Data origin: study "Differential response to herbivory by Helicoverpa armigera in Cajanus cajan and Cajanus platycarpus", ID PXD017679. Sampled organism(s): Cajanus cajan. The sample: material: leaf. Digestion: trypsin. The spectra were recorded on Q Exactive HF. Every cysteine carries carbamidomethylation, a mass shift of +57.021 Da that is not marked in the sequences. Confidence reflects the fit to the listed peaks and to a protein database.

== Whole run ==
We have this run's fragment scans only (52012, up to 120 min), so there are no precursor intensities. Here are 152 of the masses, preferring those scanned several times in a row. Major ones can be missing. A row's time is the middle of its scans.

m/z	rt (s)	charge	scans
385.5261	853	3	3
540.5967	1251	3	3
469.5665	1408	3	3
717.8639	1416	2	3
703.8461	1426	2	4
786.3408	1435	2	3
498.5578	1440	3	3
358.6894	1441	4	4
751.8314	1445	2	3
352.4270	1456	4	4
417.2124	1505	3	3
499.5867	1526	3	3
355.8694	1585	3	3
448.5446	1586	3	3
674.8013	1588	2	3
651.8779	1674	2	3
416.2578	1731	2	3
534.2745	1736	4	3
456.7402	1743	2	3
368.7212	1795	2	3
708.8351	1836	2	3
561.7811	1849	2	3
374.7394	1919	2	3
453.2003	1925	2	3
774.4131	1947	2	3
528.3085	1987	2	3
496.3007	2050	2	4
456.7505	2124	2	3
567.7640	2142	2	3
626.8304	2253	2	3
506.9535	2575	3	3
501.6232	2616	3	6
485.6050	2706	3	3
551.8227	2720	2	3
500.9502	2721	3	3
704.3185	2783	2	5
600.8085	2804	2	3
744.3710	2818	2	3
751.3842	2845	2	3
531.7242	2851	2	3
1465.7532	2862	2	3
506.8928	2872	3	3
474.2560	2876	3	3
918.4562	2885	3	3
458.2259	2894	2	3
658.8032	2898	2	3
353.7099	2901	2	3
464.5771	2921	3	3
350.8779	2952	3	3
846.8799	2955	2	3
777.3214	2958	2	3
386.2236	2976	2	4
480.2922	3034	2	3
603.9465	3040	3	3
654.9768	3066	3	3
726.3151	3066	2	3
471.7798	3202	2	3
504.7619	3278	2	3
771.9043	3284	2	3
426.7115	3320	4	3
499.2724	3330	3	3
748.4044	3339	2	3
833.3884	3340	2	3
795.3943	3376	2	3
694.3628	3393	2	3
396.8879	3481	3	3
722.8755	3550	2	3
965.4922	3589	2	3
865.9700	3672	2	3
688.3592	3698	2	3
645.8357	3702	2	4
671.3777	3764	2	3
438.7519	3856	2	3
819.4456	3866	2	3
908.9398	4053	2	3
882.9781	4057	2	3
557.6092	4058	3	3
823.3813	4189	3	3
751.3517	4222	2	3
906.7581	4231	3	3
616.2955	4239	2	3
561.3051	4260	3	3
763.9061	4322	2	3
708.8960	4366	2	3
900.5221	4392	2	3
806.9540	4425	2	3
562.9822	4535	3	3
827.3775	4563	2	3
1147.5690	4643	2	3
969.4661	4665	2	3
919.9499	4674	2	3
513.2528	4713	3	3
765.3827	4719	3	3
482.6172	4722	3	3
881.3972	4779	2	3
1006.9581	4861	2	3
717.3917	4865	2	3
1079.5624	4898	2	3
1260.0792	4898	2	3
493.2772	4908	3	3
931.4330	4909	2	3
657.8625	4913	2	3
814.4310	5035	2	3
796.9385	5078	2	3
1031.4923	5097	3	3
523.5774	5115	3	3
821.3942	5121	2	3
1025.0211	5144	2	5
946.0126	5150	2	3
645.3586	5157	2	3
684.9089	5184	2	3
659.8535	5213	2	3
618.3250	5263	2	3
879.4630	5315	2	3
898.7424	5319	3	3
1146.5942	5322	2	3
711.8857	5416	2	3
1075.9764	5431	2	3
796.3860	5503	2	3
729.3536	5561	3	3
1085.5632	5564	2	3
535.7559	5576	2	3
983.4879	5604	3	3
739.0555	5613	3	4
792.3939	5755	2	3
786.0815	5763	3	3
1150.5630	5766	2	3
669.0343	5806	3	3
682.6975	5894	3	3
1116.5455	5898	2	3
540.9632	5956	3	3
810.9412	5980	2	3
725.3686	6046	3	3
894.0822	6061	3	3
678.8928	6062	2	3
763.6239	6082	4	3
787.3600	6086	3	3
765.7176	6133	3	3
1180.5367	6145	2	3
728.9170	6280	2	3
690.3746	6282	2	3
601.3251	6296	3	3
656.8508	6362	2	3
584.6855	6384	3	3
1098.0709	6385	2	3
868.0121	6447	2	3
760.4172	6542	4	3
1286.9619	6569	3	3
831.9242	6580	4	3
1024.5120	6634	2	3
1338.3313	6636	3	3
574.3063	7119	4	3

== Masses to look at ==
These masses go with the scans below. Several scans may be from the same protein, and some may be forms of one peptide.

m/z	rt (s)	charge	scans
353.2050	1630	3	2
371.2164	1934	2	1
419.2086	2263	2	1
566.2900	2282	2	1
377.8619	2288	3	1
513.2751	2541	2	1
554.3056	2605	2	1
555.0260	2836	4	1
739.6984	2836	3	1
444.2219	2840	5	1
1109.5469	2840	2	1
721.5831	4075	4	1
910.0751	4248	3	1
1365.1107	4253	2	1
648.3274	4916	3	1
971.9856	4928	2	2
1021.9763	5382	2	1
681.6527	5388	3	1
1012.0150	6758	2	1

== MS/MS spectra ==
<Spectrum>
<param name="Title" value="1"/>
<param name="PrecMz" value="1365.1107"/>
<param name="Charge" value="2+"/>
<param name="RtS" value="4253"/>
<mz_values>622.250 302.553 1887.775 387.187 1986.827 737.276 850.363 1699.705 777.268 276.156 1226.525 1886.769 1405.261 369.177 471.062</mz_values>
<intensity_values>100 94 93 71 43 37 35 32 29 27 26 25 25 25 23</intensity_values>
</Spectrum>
Putative peptide: IGDTINQVGMGYDHNYVLDCGEEK as its M+2 isotope
How sure: 90%
Also possible: n/a
Source protein: Aldose 1-epimerase (KK1_011727, A0A151TEL1)
What each peak is:
276.156  y2
622.250  y5
737.276  y6
850.363  y7
1226.525  y10
1886.769  y16
387.187  b4
369.177  b4-H2O
1887.775  y16+i

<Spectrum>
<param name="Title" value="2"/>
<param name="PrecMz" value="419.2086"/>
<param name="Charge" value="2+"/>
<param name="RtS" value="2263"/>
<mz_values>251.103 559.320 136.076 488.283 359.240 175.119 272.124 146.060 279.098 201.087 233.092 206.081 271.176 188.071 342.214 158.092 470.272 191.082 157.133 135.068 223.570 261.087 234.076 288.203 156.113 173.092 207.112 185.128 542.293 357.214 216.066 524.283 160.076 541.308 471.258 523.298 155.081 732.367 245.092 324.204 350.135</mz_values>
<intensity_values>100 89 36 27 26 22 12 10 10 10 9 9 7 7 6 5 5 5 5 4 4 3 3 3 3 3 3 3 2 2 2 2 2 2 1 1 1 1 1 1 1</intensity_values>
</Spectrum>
Putative peptide: DYAEAIR
How sure: 99%
Also possible: n/a
Source protein: ribulose-phosphate 3-epimerase (KK1_001771, A0A151SL26)
What each peak is:
175.119  y1
288.203  y2
359.240  y3
488.283  y4
559.320  y5
279.098  b2
350.135  b3
158.092  y1-NH3
271.176  y2-NH3
342.214  y3-NH3
470.272  y4-H2O
471.258  y4-NH3
541.308  y5-H2O
542.293  y5-NH3
261.087  b2-H2O
251.103  a2
157.133  int. AI-CO
173.092  int. AE-CO
185.128  int. AI
201.087  int. AE
272.124  int. AEA
136.076  immonium Y

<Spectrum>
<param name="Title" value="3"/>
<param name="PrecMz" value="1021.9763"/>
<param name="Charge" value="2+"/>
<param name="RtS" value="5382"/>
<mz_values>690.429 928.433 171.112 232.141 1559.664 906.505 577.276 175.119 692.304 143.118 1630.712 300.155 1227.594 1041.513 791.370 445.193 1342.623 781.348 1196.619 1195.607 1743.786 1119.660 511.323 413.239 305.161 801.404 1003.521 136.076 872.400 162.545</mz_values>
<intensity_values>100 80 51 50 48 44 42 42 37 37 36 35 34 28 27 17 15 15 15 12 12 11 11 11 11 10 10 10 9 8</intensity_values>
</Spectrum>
Putative peptide: AVELAGCDWIHVDVMDGR
How sure: 99%
Also possible: n/a
Source protein: ribulose-phosphate 3-epimerase (KK1_001771, A0A151SL26)
What each peak is:
175.119  y1
232.141  y2
577.276  y5
692.304  y6
791.370  y7
928.433  y8
1041.513  y9
1227.594  y10
1342.623  y11
1559.664  y13
1630.712  y14
1743.786  y15
872.400  y15²⁺
171.112  b2
300.155  b3
413.239  b4
143.118  a2

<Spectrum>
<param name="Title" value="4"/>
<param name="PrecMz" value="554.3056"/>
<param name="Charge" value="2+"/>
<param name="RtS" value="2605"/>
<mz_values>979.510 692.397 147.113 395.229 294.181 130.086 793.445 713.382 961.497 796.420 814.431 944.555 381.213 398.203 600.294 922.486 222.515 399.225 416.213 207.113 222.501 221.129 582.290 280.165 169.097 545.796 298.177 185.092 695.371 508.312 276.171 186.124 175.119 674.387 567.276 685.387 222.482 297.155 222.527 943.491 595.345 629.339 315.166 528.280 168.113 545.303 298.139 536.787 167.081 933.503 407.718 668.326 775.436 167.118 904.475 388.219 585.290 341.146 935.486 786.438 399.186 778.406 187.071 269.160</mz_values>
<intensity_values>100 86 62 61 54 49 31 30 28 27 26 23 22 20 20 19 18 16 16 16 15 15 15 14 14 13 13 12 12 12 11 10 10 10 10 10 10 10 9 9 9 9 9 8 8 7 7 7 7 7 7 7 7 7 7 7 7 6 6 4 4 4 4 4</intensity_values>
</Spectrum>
Putative peptide: KGETPSITFK
How sure: 99%
Also possible: n/a
Source protein: Aldose 1-epimerase (KK1_011727, A0A151TEL1)
What each peak is:
147.113  y1
294.181  y2
395.229  y3
508.312  y4
595.345  y5
298.177  y5²⁺
692.397  y6
793.445  y7
922.486  y8
979.510  y9
186.124  b2
315.166  b3
416.213  b4
600.294  b6
713.382  b7
814.431  b8
407.718  b8²⁺
961.497  b9
130.086  y1-NH3
276.171  y2-H2O
674.387  y6-H2O
775.436  y7-H2O
388.219  y7-H2O²⁺
904.475  y8-H2O
168.113  b2-H2O
169.097  b2-NH3
297.155  b3-H2O
298.139  b3-NH3
398.203  b4-H2O
399.186  b4-NH3
582.290  b6-H2O
695.371  b7-H2O
796.420  b8-H2O
943.491  b9-H2O
685.387  a7
786.438  a8
933.503  a9
545.303  prec-H2O²⁺
545.796  prec-NH3²⁺
167.081  int. PS-H2O
185.092  int. PS
187.071  int. GE
399.225  int. TPSI

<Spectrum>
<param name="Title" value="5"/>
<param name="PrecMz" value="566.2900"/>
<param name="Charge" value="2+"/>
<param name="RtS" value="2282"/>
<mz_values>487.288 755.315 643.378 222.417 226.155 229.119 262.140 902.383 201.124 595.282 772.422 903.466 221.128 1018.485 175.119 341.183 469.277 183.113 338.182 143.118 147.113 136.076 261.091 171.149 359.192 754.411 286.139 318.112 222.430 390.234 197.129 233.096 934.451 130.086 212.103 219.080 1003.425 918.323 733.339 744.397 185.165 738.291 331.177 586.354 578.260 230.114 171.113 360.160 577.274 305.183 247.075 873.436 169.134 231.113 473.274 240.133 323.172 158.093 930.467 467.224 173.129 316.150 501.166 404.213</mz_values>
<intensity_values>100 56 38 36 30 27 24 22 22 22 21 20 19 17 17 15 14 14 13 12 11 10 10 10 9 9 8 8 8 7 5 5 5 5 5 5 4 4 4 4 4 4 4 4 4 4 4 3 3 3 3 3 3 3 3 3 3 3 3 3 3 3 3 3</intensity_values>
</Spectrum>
Putative peptide: LDMEGVPKDK
How sure: 99%
Also possible: n/a
Source protein: Aldose 1-epimerase (KK1_011727, A0A151TEL1)
What each peak is:
147.113  y1
262.140  y2
390.234  y3
487.288  y4
586.354  y5
643.378  y6
772.422  y7
903.466  y8
1018.485  y9
229.119  b2
360.160  b3
130.086  y1-NH3
469.277  y4-H2O
754.411  y7-H2O
201.124  a2
169.134  int. VP-CO
197.129  int. VP
219.080  int. DM-CO
226.155  int. PK
233.096  int. ME-CO
247.075  int. DM
261.091  int. ME
286.139  int. EGV
318.112  int. MEG
341.183  int. PKD
Apparently also in the isolation window: GATFCQEYR/2 at m/z 566.25, with y1 175.119, b3 230.114, y2 338.182, y3 467.224, y4 595.282, y5 755.315, y6 902.383, y7 1003.425

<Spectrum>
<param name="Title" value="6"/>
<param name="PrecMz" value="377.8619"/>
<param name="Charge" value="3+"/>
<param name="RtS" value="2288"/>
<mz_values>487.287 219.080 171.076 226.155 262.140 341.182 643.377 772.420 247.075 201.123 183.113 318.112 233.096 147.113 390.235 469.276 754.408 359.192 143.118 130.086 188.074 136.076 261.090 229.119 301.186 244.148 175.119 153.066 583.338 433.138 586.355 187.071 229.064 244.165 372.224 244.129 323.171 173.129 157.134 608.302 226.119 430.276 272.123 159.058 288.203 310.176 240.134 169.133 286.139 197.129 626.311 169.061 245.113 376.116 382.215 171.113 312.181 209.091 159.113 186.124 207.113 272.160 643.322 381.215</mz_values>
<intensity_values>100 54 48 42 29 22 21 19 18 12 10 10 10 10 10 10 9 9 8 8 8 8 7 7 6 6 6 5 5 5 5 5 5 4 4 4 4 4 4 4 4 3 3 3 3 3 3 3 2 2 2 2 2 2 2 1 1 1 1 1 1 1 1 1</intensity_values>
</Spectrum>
The same neutral mass as scan 5, in a different charge state and at about the same time. The peaks in common include scan 5's b2, y1, y2, y3, y4, y5, y6 and y7.
Putative peptide: LDMEGVPKDK
How sure: 99%
Also possible: n/a
Source protein: Aldose 1-epimerase (KK1_011727, A0A151TEL1)
What each peak is:
147.113  y1
262.140  y2
390.235  y3
487.287  y4
244.148  y4²⁺
586.355  y5
643.377  y6
772.420  y7
229.119  b2
130.086  y1-NH3
244.129  y2-H2O
245.113  y2-NH3
372.224  y3-H2O
469.276  y4-H2O
754.408  y7-H2O
201.123  a2
169.061  int. EG-H2O
169.133  int. VP-CO
187.071  int. EG
197.129  int. VP
219.080  int. DM-CO
226.155  int. PK
233.096  int. ME-CO
247.075  int. DM
261.090  int. ME
286.139  int. EGV
318.112  int. MEG
341.182  int. PKD
376.116  int. DME
433.138  int. DMEG

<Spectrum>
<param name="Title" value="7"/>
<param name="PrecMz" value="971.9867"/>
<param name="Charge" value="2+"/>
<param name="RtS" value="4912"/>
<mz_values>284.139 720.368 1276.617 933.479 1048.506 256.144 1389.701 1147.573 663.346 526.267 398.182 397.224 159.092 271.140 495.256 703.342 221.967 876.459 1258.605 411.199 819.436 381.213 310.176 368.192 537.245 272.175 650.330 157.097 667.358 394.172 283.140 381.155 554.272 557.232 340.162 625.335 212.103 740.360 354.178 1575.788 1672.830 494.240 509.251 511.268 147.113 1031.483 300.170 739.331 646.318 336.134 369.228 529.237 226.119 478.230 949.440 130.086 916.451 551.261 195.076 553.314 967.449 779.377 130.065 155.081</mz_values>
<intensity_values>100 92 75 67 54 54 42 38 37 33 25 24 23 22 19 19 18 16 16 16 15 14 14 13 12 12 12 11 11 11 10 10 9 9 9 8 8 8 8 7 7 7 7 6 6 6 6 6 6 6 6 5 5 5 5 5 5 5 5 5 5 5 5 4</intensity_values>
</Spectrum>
Putative peptide: GVNPWIEVDGGVGPANAYK
How sure: 99%
Also possible: n/a
Source protein: ribulose-phosphate 3-epimerase (KK1_001771, A0A151SL26)
What each peak is:
147.113  y1
310.176  y2
381.213  y3
495.256  y4
663.346  y6
720.368  y7
819.436  y8
876.459  y9
933.479  y10
1048.506  y11
1147.573  y12
1276.617  y13
1389.701  y14
1575.788  y15
1672.830  y16
157.097  b2
271.140  b3
368.192  b4
554.272  b5
667.358  b6
130.086  y1-NH3
478.230  y4-NH3
646.318  y6-NH3
703.342  y7-NH3
916.451  y10-NH3
1031.483  y11-NH3
1258.605  y13-H2O
537.245  b5-NH3
650.330  b6-NH3
779.377  b7-NH3
155.081  int. GP
212.103  int. NP
226.119  int. GPA
256.144  int. PW-CO
272.175  int. WI-CO
283.140  int. PAN
284.139  int. PW
300.170  int. WI
340.162  int. GPAN
354.178  int. PANA
397.224  int. PWI
398.182  int. NPW
511.268  int. NPWI
526.267  int. PWIE
625.335  int. PWIEV
740.360  int. PWIEVD
159.092  immonium W

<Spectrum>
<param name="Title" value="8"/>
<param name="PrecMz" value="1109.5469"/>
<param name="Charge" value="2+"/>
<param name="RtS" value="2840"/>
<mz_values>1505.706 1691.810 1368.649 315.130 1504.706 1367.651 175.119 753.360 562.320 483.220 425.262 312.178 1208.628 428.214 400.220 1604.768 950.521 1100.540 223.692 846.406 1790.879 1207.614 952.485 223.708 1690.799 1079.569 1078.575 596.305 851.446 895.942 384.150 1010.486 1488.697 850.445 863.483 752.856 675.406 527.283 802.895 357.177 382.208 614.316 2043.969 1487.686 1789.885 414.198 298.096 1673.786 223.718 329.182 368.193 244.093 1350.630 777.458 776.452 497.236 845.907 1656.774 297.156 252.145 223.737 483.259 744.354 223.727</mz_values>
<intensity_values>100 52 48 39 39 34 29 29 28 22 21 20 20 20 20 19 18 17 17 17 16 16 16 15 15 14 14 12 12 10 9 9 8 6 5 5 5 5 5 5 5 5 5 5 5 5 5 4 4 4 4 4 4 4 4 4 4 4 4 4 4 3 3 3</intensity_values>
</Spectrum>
Putative peptide: AGADIVSVHCEQSSTIHLHR as its M+1 isotope
How sure: 99%
Also possible: n/a
Source protein: ribulose-phosphate 3-epimerase (KK1_001771, A0A151SL26)
What each peak is:
175.119  y1
312.178  y2
425.262  y3
562.320  y4
675.406  y5
776.452  y6
863.483  y7
950.521  y8
1078.575  y9
1207.614  y10
1367.651  y11
1504.706  y12
752.856  y12²⁺
1690.799  y14
845.907  y14²⁺
1789.885  y15
315.130  b4
428.214  b5
527.283  b6
614.316  b7
850.445  b9
1350.630  y11-NH3
1487.686  y12-NH3
1673.786  y14-NH3
596.305  b7-H2O
400.220  a5
1100.540  prec-NH3²⁺
244.093  int. GAD
298.096  int. HC
357.177  int. GADI
753.360  y12²⁺+i
777.458  y6+i
846.406  y14²⁺+i
851.446  b9+i
1079.569  y9+i
1368.649  y11+i
1488.697  y12-NH3+i
1505.706  y12+i
1691.810  y14+i
1790.879  y15+i

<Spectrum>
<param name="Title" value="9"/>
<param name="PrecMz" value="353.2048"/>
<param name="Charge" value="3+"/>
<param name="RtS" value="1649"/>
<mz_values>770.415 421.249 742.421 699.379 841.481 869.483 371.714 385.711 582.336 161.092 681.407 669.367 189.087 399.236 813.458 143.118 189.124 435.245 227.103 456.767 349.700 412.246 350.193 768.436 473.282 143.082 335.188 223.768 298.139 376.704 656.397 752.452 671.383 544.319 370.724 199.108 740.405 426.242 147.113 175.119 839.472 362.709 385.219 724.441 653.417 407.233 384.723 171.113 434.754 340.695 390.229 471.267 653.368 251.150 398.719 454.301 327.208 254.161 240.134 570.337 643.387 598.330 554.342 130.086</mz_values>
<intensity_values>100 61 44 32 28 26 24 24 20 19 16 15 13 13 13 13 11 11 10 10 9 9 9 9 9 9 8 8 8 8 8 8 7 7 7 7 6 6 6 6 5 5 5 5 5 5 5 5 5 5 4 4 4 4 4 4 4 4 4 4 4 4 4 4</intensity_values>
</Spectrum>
Putative peptide: TSKRPEAVAV
How sure: 99%
Also possible: n/a
Source protein: ribulose-phosphate 3-epimerase (KK1_001771, A0A151SL26)
What each peak is:
189.124  y2
189.087  b2
473.282  b4
570.337  b5
699.379  b6
350.193  b6²⁺
770.415  b7
385.711  b7²⁺
869.483  b8
435.245  b8²⁺
171.113  y2-H2O
376.704  b7-H2O²⁺
426.242  b8-H2O²⁺
161.092  a2
671.383  a6
742.421  a7
298.139  int. PEA

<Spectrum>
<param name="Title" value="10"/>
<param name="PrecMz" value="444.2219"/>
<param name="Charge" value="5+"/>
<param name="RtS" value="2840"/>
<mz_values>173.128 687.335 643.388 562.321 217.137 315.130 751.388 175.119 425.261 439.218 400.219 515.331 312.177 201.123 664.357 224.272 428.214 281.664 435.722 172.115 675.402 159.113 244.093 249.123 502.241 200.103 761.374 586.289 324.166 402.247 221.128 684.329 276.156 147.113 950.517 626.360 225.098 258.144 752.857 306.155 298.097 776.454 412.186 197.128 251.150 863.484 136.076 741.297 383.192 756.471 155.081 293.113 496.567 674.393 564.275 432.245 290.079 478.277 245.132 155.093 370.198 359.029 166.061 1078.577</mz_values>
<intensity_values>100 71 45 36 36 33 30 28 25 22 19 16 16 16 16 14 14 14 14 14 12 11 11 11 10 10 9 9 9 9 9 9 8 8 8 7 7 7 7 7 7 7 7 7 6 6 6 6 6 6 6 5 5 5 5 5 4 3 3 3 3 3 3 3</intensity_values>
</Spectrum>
Putative peptide: AGADIVSVHCEQSSTIHLHR
How sure: 99%
Also possible: n/a
Source protein: ribulose-phosphate 3-epimerase (KK1_001771, A0A151SL26)
What each peak is:
175.119  y1
312.177  y2
425.261  y3
562.321  y4
281.664  y4²⁺
675.402  y5
776.454  y6
863.484  y7
432.245  y7²⁺
950.517  y8
1078.577  y9
684.329  y11²⁺
752.857  y12²⁺
502.241  y12³⁺
564.275  y14³⁺
200.103  b3
315.130  b4
428.214  b5
400.219  a5
244.093  int. GAD
306.155  int. SVH-H2O
324.166  int. SVH

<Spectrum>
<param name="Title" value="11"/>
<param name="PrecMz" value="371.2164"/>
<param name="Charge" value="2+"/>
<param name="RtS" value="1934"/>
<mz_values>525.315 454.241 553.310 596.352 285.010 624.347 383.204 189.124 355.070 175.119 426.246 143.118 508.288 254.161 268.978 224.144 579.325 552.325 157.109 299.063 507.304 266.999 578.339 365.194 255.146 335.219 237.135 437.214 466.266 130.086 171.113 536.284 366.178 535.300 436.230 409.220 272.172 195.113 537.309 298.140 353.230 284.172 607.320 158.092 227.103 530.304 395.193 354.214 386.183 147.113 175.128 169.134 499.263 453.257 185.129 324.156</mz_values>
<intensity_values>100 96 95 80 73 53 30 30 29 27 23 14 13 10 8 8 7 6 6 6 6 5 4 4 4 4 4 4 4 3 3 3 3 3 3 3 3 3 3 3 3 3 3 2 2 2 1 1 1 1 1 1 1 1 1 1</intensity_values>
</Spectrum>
Relative to scan 9, the neutral mass is about 316.17 Da lighter. The peaks in common include scan 9's y2. Moved by the same mass: that scan's b5 to 254.161 (b2 here), b6 to 383.204 (b3 here), b7 to 454.241 (b4 here), b8 to 553.310 (b5 here).
Putative peptide: RPEAVAV
How sure: 99%
Also possible: n/a
Source protein: ribulose-phosphate 3-epimerase (KK1_001771, A0A151SL26)
What each peak is:
189.124  y2
254.161  b2
383.204  b3
454.241  b4
553.310  b5
624.347  b6
171.113  y2-H2O
237.135  b2-NH3
365.194  b3-H2O
366.178  b3-NH3
436.230  b4-H2O
437.214  b4-NH3
535.300  b5-H2O
536.284  b5-NH3
607.320  b6-NH3
426.246  a4
525.315  a5
596.352  a6
227.103  int. PE
298.140  int. PEA

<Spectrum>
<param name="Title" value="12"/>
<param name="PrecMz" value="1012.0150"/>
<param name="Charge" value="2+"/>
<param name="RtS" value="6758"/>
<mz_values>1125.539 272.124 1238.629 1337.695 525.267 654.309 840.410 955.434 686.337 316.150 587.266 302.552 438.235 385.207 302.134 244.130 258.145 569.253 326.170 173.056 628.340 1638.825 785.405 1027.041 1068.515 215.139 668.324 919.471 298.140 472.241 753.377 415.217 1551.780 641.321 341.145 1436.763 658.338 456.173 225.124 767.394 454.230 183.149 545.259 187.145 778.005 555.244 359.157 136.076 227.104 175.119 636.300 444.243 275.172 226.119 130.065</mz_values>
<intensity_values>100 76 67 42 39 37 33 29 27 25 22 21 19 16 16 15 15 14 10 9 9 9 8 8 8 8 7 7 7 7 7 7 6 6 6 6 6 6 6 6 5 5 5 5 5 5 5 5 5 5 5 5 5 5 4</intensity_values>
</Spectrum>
Putative peptide: DGVLSDVVLGLDSVESYQK
How sure: 99%
Also possible: n/a
Source protein: Aldose 1-epimerase (KK1_011727, A0A151TEL1)
What each peak is:
275.172  y2
438.235  y3
525.267  y4
654.309  y5
753.377  y6
840.410  y7
955.434  y8
1068.515  y9
1125.539  y10
1238.629  y11
1337.695  y12
1436.763  y13
1551.780  y14
1638.825  y15
173.056  b2
272.124  b3
385.207  b4
472.241  b5
587.266  b6
686.337  b7
785.405  b8
258.145  y2-NH3
636.300  y5-H2O
454.230  b5-H2O
569.253  b6-H2O
668.324  b7-H2O
767.394  b8-H2O
244.130  a3
444.243  a5
658.338  a7
298.140  int. LSD-H2O
302.134  int. SDV
316.150  int. LSD
415.217  int. VLSD
136.076  immonium Y

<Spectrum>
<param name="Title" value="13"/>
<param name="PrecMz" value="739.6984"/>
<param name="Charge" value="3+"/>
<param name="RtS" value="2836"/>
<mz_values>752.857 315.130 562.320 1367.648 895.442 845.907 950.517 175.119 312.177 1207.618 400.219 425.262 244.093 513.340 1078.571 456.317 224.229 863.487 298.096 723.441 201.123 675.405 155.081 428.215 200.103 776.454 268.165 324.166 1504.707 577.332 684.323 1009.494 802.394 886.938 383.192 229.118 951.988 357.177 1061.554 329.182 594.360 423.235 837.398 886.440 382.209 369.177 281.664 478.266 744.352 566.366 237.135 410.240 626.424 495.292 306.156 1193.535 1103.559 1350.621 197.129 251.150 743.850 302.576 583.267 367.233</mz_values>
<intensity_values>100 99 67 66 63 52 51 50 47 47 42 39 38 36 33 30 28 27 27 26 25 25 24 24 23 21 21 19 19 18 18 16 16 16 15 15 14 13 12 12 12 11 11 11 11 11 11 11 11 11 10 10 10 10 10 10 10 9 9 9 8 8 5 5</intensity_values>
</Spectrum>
The same neutral mass as scan 10, in a different charge state and at about the same time. Shared peaks include that scan's y4²⁺, y5, y6, y7, y8, y9, y11²⁺ and y12²⁺.
Putative peptide: AGADIVSVHCEQSSTIHLHR
How sure: 99%
Also possible: n/a
Source protein: ribulose-phosphate 3-epimerase (KK1_001771, A0A151SL26)
What each peak is:
175.119  y1
312.177  y2
425.262  y3
562.320  y4
281.664  y4²⁺
675.405  y5
776.454  y6
863.487  y7
950.517  y8
1078.571  y9
1207.618  y10
1367.648  y11
684.323  y11²⁺
1504.707  y12
752.857  y12²⁺
802.394  y13²⁺
845.907  y14²⁺
895.442  y15²⁺
951.988  y16²⁺
1009.494  y17²⁺
200.103  b3
315.130  b4
428.215  b5
1061.554  y9-NH3
1350.621  y11-NH3
743.850  y12-H2O²⁺
837.398  y14-NH3²⁺
886.440  y15-H2O²⁺
400.219  a5
201.123  int. DI-CO
229.118  int. DI
237.135  int. VH
244.093  int. GAD
251.150  int. IH
298.096  int. HC
306.156  int. SVH-H2O
324.166  int. SVH
357.177  int. GADI
423.235  int. VSVH
744.352  y12-H2O²⁺+i
886.938  y15-H2O²⁺+i

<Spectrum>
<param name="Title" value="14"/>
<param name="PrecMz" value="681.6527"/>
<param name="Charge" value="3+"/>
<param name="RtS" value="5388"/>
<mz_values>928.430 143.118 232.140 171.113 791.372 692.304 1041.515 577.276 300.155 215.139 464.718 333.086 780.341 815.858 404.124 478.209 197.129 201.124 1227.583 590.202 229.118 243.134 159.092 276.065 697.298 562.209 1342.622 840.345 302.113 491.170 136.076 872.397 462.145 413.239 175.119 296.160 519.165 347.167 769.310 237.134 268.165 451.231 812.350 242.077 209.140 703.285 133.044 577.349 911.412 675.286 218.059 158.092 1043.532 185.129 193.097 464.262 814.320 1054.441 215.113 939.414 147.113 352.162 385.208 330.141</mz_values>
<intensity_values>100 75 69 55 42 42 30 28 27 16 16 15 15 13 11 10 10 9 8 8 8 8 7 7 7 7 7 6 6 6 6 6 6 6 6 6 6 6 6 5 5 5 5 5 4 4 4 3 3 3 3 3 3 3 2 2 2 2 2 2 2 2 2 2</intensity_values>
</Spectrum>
Same neutral mass as scan 3, in a different charge state and at about the same time. Shared peaks include that scan's y5, y6, y7, y8, y9, y10, y11 and y15²⁺.
Putative peptide: AVELAGCDWIHVDVMDGR
How sure: 99%
Also possible: n/a
Source protein: ribulose-phosphate 3-epimerase (KK1_001771, A0A151SL26)
What each peak is:
175.119  y1
232.140  y2
347.167  y3
478.209  y4
577.276  y5
692.304  y6
791.372  y7
928.430  y8
464.718  y8²⁺
1041.515  y9
1227.583  y10
1342.622  y11
780.341  y13²⁺
815.858  y14²⁺
872.397  y15²⁺
171.113  b2
300.155  b3
413.239  b4
158.092  y1-NH3
215.113  y2-NH3
330.141  y3-NH3
911.412  y8-NH3
143.118  a2
185.129  int. LA
201.124  int. VE-CO
209.140  int. HV-CO
215.139  int. EL-CO
218.059  int. GC
229.118  int. VE
237.134  int. HV
243.134  int. EL
276.065  int. CD
302.113  int. DW
333.086  int. GCD
352.162  int. HVD
404.124  int. AGCD
451.231  int. HVDV
462.145  int. CDW
519.165  int. GCDW
133.044  immonium C(cam)
159.092  immonium W

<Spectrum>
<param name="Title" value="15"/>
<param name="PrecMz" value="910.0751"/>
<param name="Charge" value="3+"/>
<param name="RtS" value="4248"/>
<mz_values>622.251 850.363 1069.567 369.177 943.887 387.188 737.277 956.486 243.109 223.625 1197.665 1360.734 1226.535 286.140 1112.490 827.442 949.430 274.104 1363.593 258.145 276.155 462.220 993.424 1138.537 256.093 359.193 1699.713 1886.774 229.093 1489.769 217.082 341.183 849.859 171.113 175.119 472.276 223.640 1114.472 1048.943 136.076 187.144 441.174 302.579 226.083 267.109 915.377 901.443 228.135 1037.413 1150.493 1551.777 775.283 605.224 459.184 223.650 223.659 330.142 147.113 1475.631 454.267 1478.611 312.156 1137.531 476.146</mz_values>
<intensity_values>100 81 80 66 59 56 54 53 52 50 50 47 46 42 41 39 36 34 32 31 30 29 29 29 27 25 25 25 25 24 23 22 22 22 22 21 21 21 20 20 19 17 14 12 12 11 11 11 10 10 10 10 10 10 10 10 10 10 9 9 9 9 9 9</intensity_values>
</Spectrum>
Putative peptide: IGDTINQVGMGYDHNYVLDCGEEK as its M+1 isotope
How sure: 99%
Also possible: n/a
Source protein: Aldose 1-epimerase (KK1_011727, A0A151TEL1)
What each peak is:
147.113  y1
276.155  y2
462.220  y4
622.251  y5
737.277  y6
850.363  y7
949.430  y8
1112.490  y9
1226.535  y10
1363.593  y11
1478.611  y12
849.859  y14²⁺
915.377  y15²⁺
1886.774  y16
943.887  y16²⁺
993.424  y17²⁺
1114.472  y19²⁺
171.113  b2
286.140  b3
387.188  b4
605.224  y5-NH3
1048.943  y18-NH3²⁺
369.177  b4-H2O
258.145  a3
359.193  a4
217.082  int. DT
228.135  int. IN
243.109  int. NQ
256.093  int. GDT-H2O
274.104  int. GDT
476.146  int. CGEE
136.076  immonium Y

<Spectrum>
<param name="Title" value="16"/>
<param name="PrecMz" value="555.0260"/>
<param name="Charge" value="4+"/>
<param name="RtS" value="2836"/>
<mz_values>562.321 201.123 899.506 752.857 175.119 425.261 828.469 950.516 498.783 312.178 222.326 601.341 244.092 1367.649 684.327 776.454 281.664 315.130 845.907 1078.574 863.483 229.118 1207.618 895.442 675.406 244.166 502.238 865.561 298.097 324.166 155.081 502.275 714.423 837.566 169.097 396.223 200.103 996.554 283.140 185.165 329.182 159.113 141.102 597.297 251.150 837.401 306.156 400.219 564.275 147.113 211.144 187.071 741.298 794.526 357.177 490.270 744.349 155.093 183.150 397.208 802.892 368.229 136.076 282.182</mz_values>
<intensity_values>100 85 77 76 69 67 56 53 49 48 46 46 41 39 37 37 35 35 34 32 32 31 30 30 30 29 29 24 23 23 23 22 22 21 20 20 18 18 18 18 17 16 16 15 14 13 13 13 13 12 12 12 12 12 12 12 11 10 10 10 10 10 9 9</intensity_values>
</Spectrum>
The same neutral mass as scan 13, in a different charge state and at about the same time. Recurring here: scan 13's y8, y9, y10, y11, y11²⁺, y12²⁺, y14²⁺ and y15²⁺.
Putative peptide: AGADIVSVHCEQSSTIHLHR
How sure: 99%
Also possible: n/a
Source protein: ribulose-phosphate 3-epimerase (KK1_001771, A0A151SL26)
What each peak is:
175.119  y1
312.178  y2
425.261  y3
562.321  y4
281.664  y4²⁺
675.406  y5
776.454  y6
863.483  y7
950.516  y8
1078.574  y9
1207.618  y10
1367.649  y11
684.327  y11²⁺
752.857  y12²⁺
502.238  y12³⁺
845.907  y14²⁺
564.275  y14³⁺
895.442  y15²⁺
597.297  y15³⁺
200.103  b3
315.130  b4
744.349  y12-NH3²⁺
837.401  y14-NH3²⁺
187.071  int. AD
201.123  int. DI-CO
229.118  int. DI
244.092  int. GAD
251.150  int. IH
298.097  int. HC
306.156  int. SVH-H2O
324.166  int. SVH
357.177  int. GADI
Apparently also in the isolation window: LPANLVQAQR/2 at m/z 555.32, with b2 211.144, b3 282.182, b4 396.223, y4 502.275, y5 601.341, y6 714.423, y7 828.469, y8 899.506, y9 996.554

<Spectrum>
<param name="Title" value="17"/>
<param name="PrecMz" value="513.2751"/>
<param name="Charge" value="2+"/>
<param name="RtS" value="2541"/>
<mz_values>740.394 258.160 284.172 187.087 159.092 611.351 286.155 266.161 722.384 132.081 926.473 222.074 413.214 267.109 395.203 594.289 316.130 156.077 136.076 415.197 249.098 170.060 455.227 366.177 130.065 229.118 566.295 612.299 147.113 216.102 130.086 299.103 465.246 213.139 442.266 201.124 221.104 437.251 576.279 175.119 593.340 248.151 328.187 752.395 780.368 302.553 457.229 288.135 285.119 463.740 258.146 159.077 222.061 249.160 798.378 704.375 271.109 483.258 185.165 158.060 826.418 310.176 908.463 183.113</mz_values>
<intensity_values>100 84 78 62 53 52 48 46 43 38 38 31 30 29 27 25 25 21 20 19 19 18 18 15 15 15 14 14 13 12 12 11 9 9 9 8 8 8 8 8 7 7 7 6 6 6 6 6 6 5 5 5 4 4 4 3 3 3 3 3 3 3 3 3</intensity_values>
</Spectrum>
Putative peptide: VWEVVEHK
How sure: 99%
Also possible: n/a
Source protein: Aldose 1-epimerase (KK1_011727, A0A151TEL1)
What each peak is:
147.113  y1
284.172  y2
413.214  y3
611.351  y5
740.394  y6
926.473  y7
463.740  y7²⁺
286.155  b2
415.197  b3
130.086  y1-NH3
266.161  y2-H2O
395.203  y3-H2O
593.340  y5-H2O
722.384  y6-H2O
908.463  y7-H2O
455.227  y7-NH3²⁺
258.160  a2
201.124  int. EV-CO
229.118  int. EV
249.098  int. EH-H2O
267.109  int. EH
288.135  int. WE-CO
310.176  int. EVV-H2O
316.130  int. WE
328.187  int. EVV
366.177  int. VEH
457.229  int. EVVE
465.246  int. VVEH
159.092  immonium W

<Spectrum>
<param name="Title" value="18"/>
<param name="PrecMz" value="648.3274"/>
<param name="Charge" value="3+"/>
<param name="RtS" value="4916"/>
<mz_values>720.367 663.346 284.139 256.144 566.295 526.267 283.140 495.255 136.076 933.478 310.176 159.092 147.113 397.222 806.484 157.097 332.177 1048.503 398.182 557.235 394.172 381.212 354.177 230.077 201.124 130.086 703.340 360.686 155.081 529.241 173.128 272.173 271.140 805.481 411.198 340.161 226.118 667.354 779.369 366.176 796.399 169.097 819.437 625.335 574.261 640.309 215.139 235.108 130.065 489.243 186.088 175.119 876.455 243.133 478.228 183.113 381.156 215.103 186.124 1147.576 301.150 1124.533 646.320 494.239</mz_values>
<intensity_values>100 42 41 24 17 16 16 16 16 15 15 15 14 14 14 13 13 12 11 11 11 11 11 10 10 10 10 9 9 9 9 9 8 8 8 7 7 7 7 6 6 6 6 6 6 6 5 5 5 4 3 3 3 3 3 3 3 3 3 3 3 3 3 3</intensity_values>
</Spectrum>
The same neutral mass as scan 7, at another charge and at about the same time. Recurring here: that scan's y4, y6, y7, y8, y9, y10, y11 and y12.
Putative peptide: GVNPWIEVDGGVGPANAYK
How sure: 99%
Also possible: n/a
Source protein: ribulose-phosphate 3-epimerase (KK1_001771, A0A151SL26)
What each peak is:
147.113  y1
310.176  y2
381.212  y3
495.255  y4
566.295  y5
663.346  y6
332.177  y6²⁺
720.367  y7
360.686  y7²⁺
819.437  y8
876.455  y9
933.478  y10
1048.503  y11
1147.576  y12
157.097  b2
271.140  b3
667.354  b6
796.399  b7
1124.533  b11
130.086  y1-NH3
478.228  y4-NH3
646.320  y6-NH3
703.340  y7-NH3
779.369  b7-NH3
155.081  int. GP
169.097  int. PA
186.088  int. AN
215.103  int. VD
215.139  int. IE-CO
226.118  int. GPA
230.077  int. DGG
235.108  int. AY
243.133  int. IE
256.144  int. PW-CO
283.140  int. PAN
284.139  int. PW
340.161  int. GPAN
354.177  int. PANA
397.222  int. PWI
398.182  int. NPW
526.267  int. PWIE
625.335  int. PWIEV
136.076  immonium Y
159.092  immonium W

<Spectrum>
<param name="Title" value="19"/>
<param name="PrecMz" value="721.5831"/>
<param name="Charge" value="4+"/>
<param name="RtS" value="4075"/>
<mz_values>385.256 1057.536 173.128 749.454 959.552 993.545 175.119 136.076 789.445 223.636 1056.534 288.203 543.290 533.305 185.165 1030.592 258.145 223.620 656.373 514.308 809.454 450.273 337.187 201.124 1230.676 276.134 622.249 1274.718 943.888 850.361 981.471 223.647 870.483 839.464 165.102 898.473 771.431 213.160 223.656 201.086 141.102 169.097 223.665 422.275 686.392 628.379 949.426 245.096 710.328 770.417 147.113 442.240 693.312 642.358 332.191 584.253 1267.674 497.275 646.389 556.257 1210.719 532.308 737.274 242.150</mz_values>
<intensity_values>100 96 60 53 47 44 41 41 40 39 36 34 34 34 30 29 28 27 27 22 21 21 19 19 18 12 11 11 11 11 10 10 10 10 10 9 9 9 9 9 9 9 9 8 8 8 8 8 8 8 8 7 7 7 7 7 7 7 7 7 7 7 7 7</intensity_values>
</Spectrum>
Putative peptide: RIGDTINQVGMGYDHNYVLDCGEEK
How sure: 90%
Also possible: n/a
Source protein: Aldose 1-epimerase (KK1_011727, A0A151TEL1)
What each peak is:
147.113  y1
622.249  y5
737.274  y6
850.361  y7
949.426  y8
943.888  y16²⁺
442.240  b4
543.290  b5
656.373  b6
770.417  b7
898.473  b8
258.145  y2-H2O
628.379  a6
870.483  a8
136.076  immonium Y

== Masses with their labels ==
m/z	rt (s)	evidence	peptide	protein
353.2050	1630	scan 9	TSKRPEAVAV	ribulose-phosphate 3-epimerase (A0A151SL26)
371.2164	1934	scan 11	RPEAVAV	ribulose-phosphate 3-epimerase (A0A151SL26)
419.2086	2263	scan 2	DYAEAIR	ribulose-phosphate 3-epimerase (A0A151SL26)
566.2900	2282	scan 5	LDMEGVPKDK	Aldose 1-epimerase (A0A151TEL1)
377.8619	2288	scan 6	LDMEGVPKDK	Aldose 1-epimerase (A0A151TEL1)
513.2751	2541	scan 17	VWEVVEHK	Aldose 1-epimerase (A0A151TEL1)
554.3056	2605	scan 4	KGETPSITFK	Aldose 1-epimerase (A0A151TEL1)
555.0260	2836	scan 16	AGADIVSVHCEQSSTIHLHR	ribulose-phosphate 3-epimerase (A0A151SL26)
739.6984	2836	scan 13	AGADIVSVHCEQSSTIHLHR	ribulose-phosphate 3-epimerase (A0A151SL26)
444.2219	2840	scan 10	AGADIVSVHCEQSSTIHLHR	ribulose-phosphate 3-epimerase (A0A151SL26)
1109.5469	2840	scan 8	AGADIVSVHCEQSSTIHLHR as its M+1 isotope	ribulose-phosphate 3-epimerase (A0A151SL26)
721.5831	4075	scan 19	RIGDTINQVGMGYDHNYVLDCGEEK	Aldose 1-epimerase (A0A151TEL1)
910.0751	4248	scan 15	IGDTINQVGMGYDHNYVLDCGEEK as its M+1 isotope	Aldose 1-epimerase (A0A151TEL1)
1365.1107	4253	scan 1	IGDTINQVGMGYDHNYVLDCGEEK as its M+2 isotope	Aldose 1-epimerase (A0A151TEL1)
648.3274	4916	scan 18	GVNPWIEVDGGVGPANAYK	ribulose-phosphate 3-epimerase (A0A151SL26)
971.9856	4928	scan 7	GVNPWIEVDGGVGPANAYK	ribulose-phosphate 3-epimerase (A0A151SL26)
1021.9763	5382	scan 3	AVELAGCDWIHVDVMDGR	ribulose-phosphate 3-epimerase (A0A151SL26)
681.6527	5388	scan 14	AVELAGCDWIHVDVMDGR	ribulose-phosphate 3-epimerase (A0A151SL26)
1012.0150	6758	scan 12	DGVLSDVVLGLDSVESYQK	Aldose 1-epimerase (A0A151TEL1)

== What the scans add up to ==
- Scans 1, 4, 5, 6, 12, 15, 17 and 19: 6 peptides of Aldose 1-epimerase (KK1_011727, A0A151TEL1). These scans cover residues 38-56, 107-124, 154-163 and 225-249 of its 339 residues.
- Scans 2, 3, 7, 8, 9, 10, 11, 13, 14, 16 and 18: 6 peptides of ribulose-phosphate 3-epimerase (KK1_001771, A0A151SL26). These scans cover residues 77-94, 136-155, 223-241, 261-267 and 271-280 of its 280 residues.